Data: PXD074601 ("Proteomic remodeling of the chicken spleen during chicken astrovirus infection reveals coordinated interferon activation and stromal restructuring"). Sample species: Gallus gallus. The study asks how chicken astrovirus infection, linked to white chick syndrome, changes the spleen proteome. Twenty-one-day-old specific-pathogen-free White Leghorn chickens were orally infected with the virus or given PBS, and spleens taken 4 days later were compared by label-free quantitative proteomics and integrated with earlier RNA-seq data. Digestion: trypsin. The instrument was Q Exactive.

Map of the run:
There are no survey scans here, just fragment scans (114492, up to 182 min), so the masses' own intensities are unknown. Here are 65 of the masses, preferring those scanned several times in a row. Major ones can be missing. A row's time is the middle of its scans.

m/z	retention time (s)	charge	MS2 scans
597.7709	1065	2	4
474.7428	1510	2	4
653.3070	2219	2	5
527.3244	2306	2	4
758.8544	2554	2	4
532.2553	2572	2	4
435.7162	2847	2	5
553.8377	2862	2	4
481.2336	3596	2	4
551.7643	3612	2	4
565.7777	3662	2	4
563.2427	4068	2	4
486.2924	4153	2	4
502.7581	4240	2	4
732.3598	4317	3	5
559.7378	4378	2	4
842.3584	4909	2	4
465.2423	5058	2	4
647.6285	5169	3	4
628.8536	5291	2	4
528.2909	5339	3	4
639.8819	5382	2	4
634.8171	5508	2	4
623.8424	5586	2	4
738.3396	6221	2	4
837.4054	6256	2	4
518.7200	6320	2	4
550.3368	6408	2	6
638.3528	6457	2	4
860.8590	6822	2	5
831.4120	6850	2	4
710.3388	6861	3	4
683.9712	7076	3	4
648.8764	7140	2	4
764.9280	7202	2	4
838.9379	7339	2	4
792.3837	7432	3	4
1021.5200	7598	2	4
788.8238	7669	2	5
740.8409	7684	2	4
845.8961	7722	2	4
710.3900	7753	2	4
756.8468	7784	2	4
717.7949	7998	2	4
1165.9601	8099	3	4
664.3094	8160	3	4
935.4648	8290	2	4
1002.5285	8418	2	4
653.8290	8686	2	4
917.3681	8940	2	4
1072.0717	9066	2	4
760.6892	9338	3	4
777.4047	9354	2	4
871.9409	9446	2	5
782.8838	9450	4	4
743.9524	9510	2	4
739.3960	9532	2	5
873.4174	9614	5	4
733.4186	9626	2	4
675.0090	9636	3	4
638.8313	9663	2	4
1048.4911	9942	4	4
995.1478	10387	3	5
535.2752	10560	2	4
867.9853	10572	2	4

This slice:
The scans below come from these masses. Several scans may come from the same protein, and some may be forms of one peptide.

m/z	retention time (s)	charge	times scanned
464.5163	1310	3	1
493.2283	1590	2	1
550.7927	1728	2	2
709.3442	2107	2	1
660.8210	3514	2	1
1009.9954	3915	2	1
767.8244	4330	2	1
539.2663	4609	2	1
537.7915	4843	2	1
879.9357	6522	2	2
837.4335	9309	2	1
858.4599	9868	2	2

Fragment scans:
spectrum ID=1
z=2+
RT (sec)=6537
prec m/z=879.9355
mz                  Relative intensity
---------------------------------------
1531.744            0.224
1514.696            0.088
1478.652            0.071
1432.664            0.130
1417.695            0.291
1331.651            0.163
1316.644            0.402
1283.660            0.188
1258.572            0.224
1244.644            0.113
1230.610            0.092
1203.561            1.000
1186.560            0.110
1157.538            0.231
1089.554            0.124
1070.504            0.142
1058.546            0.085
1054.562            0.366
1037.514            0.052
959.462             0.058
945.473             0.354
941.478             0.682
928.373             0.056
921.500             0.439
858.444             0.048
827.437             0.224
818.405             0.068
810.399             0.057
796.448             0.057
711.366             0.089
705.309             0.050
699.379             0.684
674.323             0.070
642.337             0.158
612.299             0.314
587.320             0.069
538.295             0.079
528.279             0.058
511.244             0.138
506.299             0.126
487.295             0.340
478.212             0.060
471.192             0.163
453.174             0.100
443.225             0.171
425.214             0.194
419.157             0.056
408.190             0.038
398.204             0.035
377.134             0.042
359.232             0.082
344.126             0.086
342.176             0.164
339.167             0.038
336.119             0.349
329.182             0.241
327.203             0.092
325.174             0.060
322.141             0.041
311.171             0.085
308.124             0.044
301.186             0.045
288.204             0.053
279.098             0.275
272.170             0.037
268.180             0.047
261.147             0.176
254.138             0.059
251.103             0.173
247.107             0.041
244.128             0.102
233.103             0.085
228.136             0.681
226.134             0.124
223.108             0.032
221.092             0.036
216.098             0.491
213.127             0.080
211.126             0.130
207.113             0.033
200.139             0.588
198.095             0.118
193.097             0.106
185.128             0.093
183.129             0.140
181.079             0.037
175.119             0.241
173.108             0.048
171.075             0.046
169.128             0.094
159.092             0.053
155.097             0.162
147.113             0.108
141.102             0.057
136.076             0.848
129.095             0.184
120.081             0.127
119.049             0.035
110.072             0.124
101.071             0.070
Putative peptide: NLNTLC(+45.99)INQPDQALR
Reliability: 0.99
Assigned peaks: imm Q at 101.071, y(1)+ at 175.119, internal AL at 185.128, a(2)+ at 200.139, internal NT at 216.098, b(2)+ at 228.136, y(2)+ at 288.204, internal LNT-H2O at 311.171, internal LNT at 329.182, b(3)+ at 342.176, internal C(+45.99)IN at 377.134, b(4)-H2O+ at 425.214, b(4)+ at 443.225, y(4)+ at 487.295, b(5)-H2O+ at 538.295, y(6)+ at 699.379, b(6)+ at 705.309, y(7)-NH3+ at 810.399, y(7)+ at 827.437, y(8)+ at 941.478, y(9)+ at 1054.562, b(10)+ at 1157.538, y(10)+ at 1203.561, y(11)+ at 1316.644, y(12)+ at 1417.695, y(13)-NH3+ at 1514.696, y(13)+ at 1531.744
Probable second peptide in the scan: YDGYTSC(+45.99)PLVTSYNK/2 at m/z 878.88, with y(1)+ at 147.113, b(2)+ at 279.098, b(3)+ at 336.119, y(5)+ at 612.299, y(6)+ at 711.366, y(8)+ at 921.500, y(9)+ at 1070.504

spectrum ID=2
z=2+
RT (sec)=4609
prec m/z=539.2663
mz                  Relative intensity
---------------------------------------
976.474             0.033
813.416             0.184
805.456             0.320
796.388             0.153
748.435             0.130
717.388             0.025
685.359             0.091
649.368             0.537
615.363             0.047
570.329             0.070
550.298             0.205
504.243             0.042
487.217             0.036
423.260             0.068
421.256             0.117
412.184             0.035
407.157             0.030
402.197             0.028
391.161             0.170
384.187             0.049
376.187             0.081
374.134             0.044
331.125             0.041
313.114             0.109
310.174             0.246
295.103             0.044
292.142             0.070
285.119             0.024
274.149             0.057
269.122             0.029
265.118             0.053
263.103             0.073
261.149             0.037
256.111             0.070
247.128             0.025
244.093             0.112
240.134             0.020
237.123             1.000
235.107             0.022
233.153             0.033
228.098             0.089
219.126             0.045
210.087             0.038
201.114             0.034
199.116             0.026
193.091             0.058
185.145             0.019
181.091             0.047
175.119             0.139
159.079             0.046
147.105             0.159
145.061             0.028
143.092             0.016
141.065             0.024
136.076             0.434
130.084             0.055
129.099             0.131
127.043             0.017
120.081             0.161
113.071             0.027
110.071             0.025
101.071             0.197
Putative peptide: TYQDFLYK
Reliability: 0.99
Assigned peaks: imm Q at 101.071, imm F at 120.081, imm Y at 136.076, a(2)+ at 237.123, b(2)+ at 265.118, y(2)+ at 310.174, internal DFL at 376.187, internal QDF at 391.161, internal YQD at 407.157, y(3)+ at 423.260, internal QDFL at 504.243, y(4)+ at 570.329, y(5)+ at 685.359, y(6)-NH3+ at 796.388, y(6)+ at 813.416, y(7)+ at 976.474

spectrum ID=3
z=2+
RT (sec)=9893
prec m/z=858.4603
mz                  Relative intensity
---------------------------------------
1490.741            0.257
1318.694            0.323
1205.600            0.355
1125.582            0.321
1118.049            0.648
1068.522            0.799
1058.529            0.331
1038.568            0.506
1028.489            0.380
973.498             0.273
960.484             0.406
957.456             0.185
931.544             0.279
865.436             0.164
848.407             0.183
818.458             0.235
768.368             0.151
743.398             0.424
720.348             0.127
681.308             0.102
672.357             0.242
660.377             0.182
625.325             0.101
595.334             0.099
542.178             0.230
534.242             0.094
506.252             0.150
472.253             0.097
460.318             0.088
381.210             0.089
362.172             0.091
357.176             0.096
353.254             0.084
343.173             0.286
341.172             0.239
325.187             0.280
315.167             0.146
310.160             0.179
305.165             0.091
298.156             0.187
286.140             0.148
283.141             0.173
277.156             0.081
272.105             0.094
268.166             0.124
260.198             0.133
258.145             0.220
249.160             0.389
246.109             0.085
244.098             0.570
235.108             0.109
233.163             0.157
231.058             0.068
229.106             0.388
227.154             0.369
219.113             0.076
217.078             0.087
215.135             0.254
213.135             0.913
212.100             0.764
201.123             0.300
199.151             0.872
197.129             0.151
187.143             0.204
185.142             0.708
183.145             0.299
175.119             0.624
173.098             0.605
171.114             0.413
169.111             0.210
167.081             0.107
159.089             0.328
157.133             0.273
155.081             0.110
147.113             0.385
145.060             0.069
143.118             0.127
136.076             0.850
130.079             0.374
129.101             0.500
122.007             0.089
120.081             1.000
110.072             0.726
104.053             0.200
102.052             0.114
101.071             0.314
Putative peptide: NNPAHFLAYLDSLLK
Reliability: 0.75
Assigned peaks: imm H at 110.072, imm F at 120.081, y(1)-H2O+ at 129.101, imm Y at 136.076, y(1)+ at 147.113, y(2)+ at 260.198, a(3)+ at 298.156, y(4)+ at 460.318, b(5)+ at 534.242, y(11)++ at 660.377, b(6)+ at 681.308, b(13)-NH3++ at 720.348, b(8)-NH3+ at 848.407, b(8)+ at 865.436, b(9)+ at 1028.489

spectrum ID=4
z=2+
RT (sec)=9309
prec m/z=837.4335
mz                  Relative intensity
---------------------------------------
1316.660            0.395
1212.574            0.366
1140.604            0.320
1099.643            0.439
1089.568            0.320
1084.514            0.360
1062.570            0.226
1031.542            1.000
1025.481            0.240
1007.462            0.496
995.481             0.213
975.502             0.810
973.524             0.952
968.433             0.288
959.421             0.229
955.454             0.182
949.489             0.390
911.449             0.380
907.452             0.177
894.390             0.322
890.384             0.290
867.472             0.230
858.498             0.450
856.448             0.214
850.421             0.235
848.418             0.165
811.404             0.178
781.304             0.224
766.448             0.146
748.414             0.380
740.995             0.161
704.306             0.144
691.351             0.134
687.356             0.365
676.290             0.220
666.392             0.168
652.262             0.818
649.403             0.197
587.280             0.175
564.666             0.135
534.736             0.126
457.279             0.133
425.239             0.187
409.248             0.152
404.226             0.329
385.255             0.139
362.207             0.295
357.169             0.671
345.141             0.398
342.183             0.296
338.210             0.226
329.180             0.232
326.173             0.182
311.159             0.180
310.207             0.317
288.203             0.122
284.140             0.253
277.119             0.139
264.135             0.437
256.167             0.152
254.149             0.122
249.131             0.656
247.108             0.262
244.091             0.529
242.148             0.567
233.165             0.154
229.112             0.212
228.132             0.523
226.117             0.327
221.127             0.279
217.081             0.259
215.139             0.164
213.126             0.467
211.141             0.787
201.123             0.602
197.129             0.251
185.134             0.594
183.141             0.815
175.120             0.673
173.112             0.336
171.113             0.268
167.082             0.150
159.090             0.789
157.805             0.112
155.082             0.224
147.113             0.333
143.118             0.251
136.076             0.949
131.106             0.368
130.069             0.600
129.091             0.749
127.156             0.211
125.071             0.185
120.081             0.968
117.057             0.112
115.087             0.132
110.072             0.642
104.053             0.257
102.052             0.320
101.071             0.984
Putative peptide: LQDPLVLLEPQC(+45.99)MK picked at isotope +1
Reliability: 0.75
Assigned peaks: imm Q at 101.071, imm M at 104.053, y(1)+ at 147.113, b(2)+ at 242.148, a(3)+ at 329.180, y(5)+ at 652.262, b(6)+ at 666.392, y(6)+ at 781.304, y(7)+ at 894.390, y(8)+ at 1007.462, y(11)+ at 1316.660

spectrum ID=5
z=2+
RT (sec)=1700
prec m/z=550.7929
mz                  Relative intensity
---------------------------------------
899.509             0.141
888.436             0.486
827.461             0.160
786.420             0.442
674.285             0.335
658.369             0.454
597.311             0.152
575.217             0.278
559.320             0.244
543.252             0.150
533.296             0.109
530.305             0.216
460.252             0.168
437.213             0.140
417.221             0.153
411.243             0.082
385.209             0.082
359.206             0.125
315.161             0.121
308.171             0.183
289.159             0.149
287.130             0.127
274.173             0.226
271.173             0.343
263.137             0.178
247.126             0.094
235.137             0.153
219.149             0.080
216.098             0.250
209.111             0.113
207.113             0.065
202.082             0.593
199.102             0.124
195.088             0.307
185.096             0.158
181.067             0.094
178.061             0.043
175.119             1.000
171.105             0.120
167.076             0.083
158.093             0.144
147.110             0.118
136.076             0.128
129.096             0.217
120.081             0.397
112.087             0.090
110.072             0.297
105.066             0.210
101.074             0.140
Putative peptide: SNIQQIQNR
Reliability: 0.99
Assigned peaks: imm R-NH3 at 112.087, y(1)-NH3+ at 158.093, y(1)+ at 175.119, b(2)+ at 202.082, y(2)+ at 289.159, b(3)+ at 315.161, y(3)+ at 417.221, y(4)+ at 530.305, y(5)+ at 658.369, y(6)+ at 786.420, y(7)+ at 899.509

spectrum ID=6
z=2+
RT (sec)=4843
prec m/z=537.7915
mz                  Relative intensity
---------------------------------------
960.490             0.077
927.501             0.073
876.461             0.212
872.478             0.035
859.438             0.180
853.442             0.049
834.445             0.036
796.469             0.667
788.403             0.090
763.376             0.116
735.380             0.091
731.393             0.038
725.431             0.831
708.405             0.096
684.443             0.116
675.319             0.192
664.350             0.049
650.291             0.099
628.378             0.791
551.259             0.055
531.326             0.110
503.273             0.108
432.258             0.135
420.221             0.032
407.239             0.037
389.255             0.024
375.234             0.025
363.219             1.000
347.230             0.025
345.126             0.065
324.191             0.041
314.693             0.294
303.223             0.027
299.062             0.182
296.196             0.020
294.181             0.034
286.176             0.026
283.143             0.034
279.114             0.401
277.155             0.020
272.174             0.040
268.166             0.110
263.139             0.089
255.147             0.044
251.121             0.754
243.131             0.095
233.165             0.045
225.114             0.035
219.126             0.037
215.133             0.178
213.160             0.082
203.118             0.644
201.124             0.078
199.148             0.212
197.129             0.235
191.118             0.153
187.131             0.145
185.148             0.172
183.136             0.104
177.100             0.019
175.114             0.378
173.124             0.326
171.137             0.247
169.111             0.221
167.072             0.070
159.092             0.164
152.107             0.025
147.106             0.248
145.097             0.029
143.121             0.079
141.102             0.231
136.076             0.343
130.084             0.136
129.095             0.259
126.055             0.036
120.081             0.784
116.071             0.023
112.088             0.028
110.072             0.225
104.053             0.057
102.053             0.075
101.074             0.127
Putative peptide: FMAPPVSGLR
Reliability: 0.99
Assigned peaks: imm M at 104.053, imm R-NH3 at 112.088, imm F at 120.081, internal PV at 197.129, a(2)+ at 251.121, b(2)+ at 279.114, internal PPV at 294.181, y(6)++ at 314.693, y(7)++ at 363.219, y(4)+ at 432.258, y(5)+ at 531.326, y(6)+ at 628.378, y(7)-NH3+ at 708.405, y(7)+ at 725.431, y(8)+ at 796.469, y(9)+ at 927.501

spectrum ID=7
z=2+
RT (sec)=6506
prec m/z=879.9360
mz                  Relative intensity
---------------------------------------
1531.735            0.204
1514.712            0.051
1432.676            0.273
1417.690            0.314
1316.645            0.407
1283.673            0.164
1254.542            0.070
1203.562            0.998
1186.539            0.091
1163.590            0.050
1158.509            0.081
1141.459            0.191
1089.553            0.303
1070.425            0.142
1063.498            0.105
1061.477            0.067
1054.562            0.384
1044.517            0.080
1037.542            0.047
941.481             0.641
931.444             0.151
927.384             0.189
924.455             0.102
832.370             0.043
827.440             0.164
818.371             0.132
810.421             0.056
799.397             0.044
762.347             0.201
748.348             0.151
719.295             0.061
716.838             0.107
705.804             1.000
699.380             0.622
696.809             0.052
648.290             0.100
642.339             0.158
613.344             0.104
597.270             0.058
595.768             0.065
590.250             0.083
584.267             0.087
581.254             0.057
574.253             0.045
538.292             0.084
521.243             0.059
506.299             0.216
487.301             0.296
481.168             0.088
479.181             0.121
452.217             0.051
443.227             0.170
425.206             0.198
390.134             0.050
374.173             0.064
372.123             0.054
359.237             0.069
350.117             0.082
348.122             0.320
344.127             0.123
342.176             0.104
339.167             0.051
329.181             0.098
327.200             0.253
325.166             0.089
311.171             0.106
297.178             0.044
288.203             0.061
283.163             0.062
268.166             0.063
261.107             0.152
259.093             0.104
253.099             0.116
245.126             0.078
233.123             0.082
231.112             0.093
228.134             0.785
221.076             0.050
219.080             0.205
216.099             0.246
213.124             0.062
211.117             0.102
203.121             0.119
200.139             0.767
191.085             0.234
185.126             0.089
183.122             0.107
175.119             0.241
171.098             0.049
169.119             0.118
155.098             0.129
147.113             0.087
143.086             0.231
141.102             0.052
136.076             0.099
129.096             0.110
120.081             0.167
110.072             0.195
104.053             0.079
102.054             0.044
The same precursor as scan 1. Shared peaks include scan 1's y(6)+, y(7)+, y(8)+, y(9)+, y(10)+, y(11)+, y(12)+ and y(13)+.
Putative peptide: NLNTLC(+45.99)INQPDQALR
Reliability: 0.99
Assigned peaks: y(1)+ at 175.119, a(2)+ at 200.139, internal NT at 216.099, b(2)+ at 228.134, y(2)+ at 288.203, internal LNT-H2O at 311.171, internal LNT at 329.181, b(3)+ at 342.176, y(3)+ at 359.237, b(4)+ at 443.227, y(4)+ at 487.301, y(6)+ at 699.380, y(7)+ at 827.440, y(8)-NH3+ at 924.455, y(8)+ at 941.481, y(9)-NH3+ at 1037.542, y(9)+ at 1054.562, y(10)-NH3+ at 1186.539, y(10)+ at 1203.562, y(11)+ at 1316.645, y(12)+ at 1417.690, y(13)-NH3+ at 1514.712, y(13)+ at 1531.735

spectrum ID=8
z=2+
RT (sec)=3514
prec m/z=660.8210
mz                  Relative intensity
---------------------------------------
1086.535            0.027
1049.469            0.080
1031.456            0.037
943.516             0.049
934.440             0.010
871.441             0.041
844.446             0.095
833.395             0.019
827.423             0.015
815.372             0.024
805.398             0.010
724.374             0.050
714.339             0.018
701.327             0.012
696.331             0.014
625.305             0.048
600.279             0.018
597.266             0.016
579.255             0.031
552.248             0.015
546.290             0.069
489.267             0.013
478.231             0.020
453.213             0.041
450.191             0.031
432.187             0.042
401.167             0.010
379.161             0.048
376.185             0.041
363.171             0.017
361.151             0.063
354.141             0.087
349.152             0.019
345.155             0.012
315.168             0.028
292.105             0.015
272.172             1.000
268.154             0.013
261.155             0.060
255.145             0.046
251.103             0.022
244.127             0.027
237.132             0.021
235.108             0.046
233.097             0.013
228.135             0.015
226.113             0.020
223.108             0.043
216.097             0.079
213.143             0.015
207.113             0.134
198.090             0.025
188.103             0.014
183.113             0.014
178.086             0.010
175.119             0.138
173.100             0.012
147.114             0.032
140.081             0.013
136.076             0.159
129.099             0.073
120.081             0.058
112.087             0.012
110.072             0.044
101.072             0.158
Putative peptide: SFNTFVHTDPR
Reliability: 0.99
Assigned peaks: imm H at 110.072, imm R-NH3 at 112.087, imm F at 120.081, y(1)+ at 175.119, internal NT-CO at 188.103, a(2)+ at 207.113, internal NT at 216.097, b(2)+ at 235.108, y(2)-NH3+ at 255.145, y(2)+ at 272.172, b(3)+ at 349.152, internal HTD at 354.141, b(4)-H2O+ at 432.187, internal VHTD at 453.213, y(8)-NH3++ at 478.231, b(5)-H2O+ at 579.255, b(5)+ at 597.266, y(5)+ at 625.305, b(6)+ at 696.331, y(6)+ at 724.374, a(7)+ at 805.398, b(7)+ at 833.395, y(7)+ at 871.441, b(8)+ at 934.440, b(9)-H2O+ at 1031.456, b(9)+ at 1049.469, y(9)+ at 1086.535

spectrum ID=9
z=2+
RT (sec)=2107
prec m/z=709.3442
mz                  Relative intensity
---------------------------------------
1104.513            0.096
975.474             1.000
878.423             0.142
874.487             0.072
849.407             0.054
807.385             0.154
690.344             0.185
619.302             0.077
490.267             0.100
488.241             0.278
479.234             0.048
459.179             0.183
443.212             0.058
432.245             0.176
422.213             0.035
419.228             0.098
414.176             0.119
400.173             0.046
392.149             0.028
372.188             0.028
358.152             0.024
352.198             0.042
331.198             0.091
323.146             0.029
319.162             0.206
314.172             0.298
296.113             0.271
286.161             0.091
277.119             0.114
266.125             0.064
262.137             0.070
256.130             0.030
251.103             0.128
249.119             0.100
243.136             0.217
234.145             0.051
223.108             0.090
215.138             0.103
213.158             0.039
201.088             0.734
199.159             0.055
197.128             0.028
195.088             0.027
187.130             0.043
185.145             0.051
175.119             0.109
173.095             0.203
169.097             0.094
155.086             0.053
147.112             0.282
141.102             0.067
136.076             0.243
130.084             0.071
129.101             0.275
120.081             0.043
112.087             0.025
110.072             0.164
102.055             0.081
Putative peptide: AELEPASTEASAGGK
Reliability: 0.99
Assigned peaks: imm E at 102.055, y(1)-H2O+ at 129.101, y(1)-NH3+ at 130.084, internal PA-CO at 141.102, y(1)+ at 147.112, internal PA at 169.097, a(2)+ at 173.095, b(2)+ at 201.088, internal EL-CO at 215.138, internal EL at 243.136, internal PAS at 256.130, b(3)+ at 314.172, y(5)+ at 419.228, b(4)+ at 443.212, y(11)-H2O++ at 479.234, y(11)++ at 488.241, y(6)+ at 490.267, y(7)+ at 619.302, y(9)+ at 807.385, y(10)+ at 878.423, y(11)+ at 975.474, y(12)+ at 1104.513

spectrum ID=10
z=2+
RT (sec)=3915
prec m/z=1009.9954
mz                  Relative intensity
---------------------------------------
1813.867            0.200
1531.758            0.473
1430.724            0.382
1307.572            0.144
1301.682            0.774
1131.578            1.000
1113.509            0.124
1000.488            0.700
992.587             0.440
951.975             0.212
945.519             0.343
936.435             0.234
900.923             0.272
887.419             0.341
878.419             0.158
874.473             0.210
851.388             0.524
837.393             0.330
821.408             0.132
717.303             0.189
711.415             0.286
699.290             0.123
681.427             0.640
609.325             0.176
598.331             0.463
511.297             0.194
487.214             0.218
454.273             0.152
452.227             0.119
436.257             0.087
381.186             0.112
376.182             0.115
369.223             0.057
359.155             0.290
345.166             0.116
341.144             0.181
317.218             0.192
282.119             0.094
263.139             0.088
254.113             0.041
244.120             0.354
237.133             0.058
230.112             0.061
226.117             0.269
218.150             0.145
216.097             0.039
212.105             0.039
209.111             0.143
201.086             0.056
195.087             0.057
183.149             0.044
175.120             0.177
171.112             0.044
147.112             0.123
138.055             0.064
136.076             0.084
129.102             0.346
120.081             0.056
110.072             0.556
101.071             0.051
Putative peptide: none found

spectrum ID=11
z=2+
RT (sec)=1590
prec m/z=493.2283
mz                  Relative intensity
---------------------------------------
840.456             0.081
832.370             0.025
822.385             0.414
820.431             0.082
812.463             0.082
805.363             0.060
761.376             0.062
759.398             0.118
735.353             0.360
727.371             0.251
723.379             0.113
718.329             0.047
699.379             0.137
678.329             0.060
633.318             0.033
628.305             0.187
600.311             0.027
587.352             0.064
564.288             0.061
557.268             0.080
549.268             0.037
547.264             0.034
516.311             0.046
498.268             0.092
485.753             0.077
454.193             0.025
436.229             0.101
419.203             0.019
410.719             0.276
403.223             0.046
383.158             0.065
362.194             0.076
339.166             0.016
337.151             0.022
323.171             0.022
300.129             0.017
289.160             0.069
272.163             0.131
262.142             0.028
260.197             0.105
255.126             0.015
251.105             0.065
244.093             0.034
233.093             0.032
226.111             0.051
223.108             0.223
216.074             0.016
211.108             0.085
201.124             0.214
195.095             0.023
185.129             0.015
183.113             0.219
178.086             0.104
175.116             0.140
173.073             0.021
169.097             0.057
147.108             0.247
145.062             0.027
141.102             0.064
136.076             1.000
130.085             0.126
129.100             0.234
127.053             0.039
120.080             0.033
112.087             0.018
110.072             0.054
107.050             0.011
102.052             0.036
Putative peptide: YSGNQFNR
Reliability: 0.99
Assigned peaks: imm R-NH3 at 112.087, imm F at 120.080, imm Y at 136.076, y(1)+ at 175.116, a(2)+ at 223.108, b(2)-H2O+ at 233.093, b(2)+ at 251.105, y(2)+ at 289.160, internal GNQ at 300.129, y(3)-NH3+ at 419.203, y(3)+ at 436.229, y(4)-NH3+ at 547.264, y(4)+ at 564.288, y(5)+ at 678.329, y(6)-NH3+ at 718.329, y(6)+ at 735.353, y(7)-NH3+ at 805.363, y(7)+ at 822.385

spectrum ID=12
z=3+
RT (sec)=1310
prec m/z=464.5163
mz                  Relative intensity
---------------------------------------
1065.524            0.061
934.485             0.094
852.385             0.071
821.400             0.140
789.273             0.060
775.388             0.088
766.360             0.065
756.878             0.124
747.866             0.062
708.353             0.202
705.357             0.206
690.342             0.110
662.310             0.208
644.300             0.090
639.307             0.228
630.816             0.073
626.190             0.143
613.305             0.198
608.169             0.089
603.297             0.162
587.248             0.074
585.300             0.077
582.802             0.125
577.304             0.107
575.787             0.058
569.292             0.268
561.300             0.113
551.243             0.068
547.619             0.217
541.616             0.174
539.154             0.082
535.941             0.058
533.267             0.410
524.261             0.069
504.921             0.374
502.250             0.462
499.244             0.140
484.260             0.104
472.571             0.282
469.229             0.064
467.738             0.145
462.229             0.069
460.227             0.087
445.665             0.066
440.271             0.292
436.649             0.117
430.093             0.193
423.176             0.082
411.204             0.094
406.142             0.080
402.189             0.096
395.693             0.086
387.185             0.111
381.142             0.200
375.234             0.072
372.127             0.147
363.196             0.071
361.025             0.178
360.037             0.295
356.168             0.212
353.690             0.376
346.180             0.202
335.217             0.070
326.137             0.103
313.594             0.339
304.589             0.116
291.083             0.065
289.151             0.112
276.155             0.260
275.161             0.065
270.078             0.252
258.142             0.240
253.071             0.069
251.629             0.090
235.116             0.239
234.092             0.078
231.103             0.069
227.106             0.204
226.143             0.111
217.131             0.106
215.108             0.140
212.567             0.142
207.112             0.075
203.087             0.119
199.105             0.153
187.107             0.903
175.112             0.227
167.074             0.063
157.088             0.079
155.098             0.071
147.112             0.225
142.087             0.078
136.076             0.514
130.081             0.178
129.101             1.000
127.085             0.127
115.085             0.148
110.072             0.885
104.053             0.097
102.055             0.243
Putative peptide: HC(+45.99)HDSYTPEEK
Reliability: 0.99
Assigned peaks: imm E at 102.055, imm H at 110.072, y(1)-H2O+ at 129.101, imm Y at 136.076, y(1)+ at 147.112, b(3)++ at 212.567, y(4)++ at 251.629, y(2)-H2O+ at 258.142, b(4)++ at 270.078, y(2)+ at 276.155, b(5)-H2O++ at 304.589, b(5)++ at 313.594, y(3)-H2O+ at 387.185, b(7)-H2O++ at 436.649, y(4)+ at 502.250, b(4)+ at 539.154, y(5)+ at 603.297, b(5)-H2O+ at 608.169, y(6)+ at 766.360

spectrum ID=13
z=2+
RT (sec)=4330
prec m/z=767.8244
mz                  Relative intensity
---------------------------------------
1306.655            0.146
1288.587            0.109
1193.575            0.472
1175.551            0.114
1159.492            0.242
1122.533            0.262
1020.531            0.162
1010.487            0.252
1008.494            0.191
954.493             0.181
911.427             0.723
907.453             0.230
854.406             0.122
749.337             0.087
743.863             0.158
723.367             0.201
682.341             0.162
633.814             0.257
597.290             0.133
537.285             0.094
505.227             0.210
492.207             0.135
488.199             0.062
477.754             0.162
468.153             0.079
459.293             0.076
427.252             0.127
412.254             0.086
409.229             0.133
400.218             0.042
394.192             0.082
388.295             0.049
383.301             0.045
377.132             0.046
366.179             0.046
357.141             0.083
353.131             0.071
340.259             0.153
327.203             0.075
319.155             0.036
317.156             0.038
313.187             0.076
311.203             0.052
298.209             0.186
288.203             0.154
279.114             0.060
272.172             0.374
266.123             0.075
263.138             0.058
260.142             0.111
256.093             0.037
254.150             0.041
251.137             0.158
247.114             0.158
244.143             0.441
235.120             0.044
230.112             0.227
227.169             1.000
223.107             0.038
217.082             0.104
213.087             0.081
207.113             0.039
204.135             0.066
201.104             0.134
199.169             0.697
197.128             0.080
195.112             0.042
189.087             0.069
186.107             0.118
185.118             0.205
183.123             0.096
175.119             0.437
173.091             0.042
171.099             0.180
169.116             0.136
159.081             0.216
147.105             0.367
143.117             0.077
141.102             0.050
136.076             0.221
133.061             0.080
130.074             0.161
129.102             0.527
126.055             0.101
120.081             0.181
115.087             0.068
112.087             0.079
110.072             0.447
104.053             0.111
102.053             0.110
Putative peptide: TGSEC(+45.99)VGMWQHPR picked at isotope +1
Reliability: 0.99
Assigned peaks: imm E at 102.053, imm M at 104.053, imm H at 110.072, imm R-NH3 at 112.087, y(1)+ at 175.119, y(2)+ at 272.172, b(4)-H2O+ at 357.141, y(3)+ at 409.229, y(4)+ at 537.285, y(5)+ at 723.367, y(6)+ at 854.406, y(7)+ at 911.427, y(8)+ at 1010.487, y(9)+ at 1159.492

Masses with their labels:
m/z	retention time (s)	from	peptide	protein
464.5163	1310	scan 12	HC(+45.99)HDSYTPEEK	CPOX
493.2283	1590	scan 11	YSGNQFNR	Ribonuclease homolog (P30374)
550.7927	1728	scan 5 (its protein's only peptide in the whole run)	SNIQQIQNR	B-cell antigen receptor complex-associated protein beta chain (Q5ZLC0) (rests on one peptide)
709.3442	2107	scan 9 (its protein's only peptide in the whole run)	AELEPASTEASAGGK	POLD3 (rests on one peptide)
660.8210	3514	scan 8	SFNTFVHTDPR	Ribonuclease homolog (P30374)
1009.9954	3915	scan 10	not assigned	-
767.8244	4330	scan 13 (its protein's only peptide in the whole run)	TGSEC(+45.99)VGMWQHPR picked at isotope +1	B-cell antigen receptor complex-associated protein beta chain (Q5ZLC0) (rests on one peptide)
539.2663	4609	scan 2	TYQDFLYK	Ribonuclease homolog (P30374)
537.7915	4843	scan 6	FMAPPVSGLR	CPOX
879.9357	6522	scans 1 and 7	NLNTLC(+45.99)INQPDQALR	Ribonuclease homolog (P30374)
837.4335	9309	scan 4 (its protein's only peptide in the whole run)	LQDPLVLLEPQC(+45.99)MK picked at isotope +1 (uncertain)	HPS5, if the peptide is right (rests on one peptide)
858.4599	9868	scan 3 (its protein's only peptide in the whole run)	NNPAHFLAYLDSLLK (uncertain)	HPS5, if the peptide is right (rests on one peptide)

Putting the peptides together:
- Scans 1, 2, 7, 8 and 11: 4 peptides of Ribonuclease homolog (P30374). These scans cover residues 26-33, 66-91 and 113-120 of its 139 residues.
- Scans 5 and 13: 2 peptides of B-cell antigen receptor complex-associated protein beta chain (RCJMB04_6m21, Q5ZLC0). These scans cover residues 36-48 and 143-151 of its 226 residues.
- Scans 6 and 12: 2 peptides of Oxygen-dependent coproporphyrinogen-III oxidase, mitochondrial (CPOX, A0A8V0XKY4). These scans cover residues 79-88 and 322-332 of its 404 residues.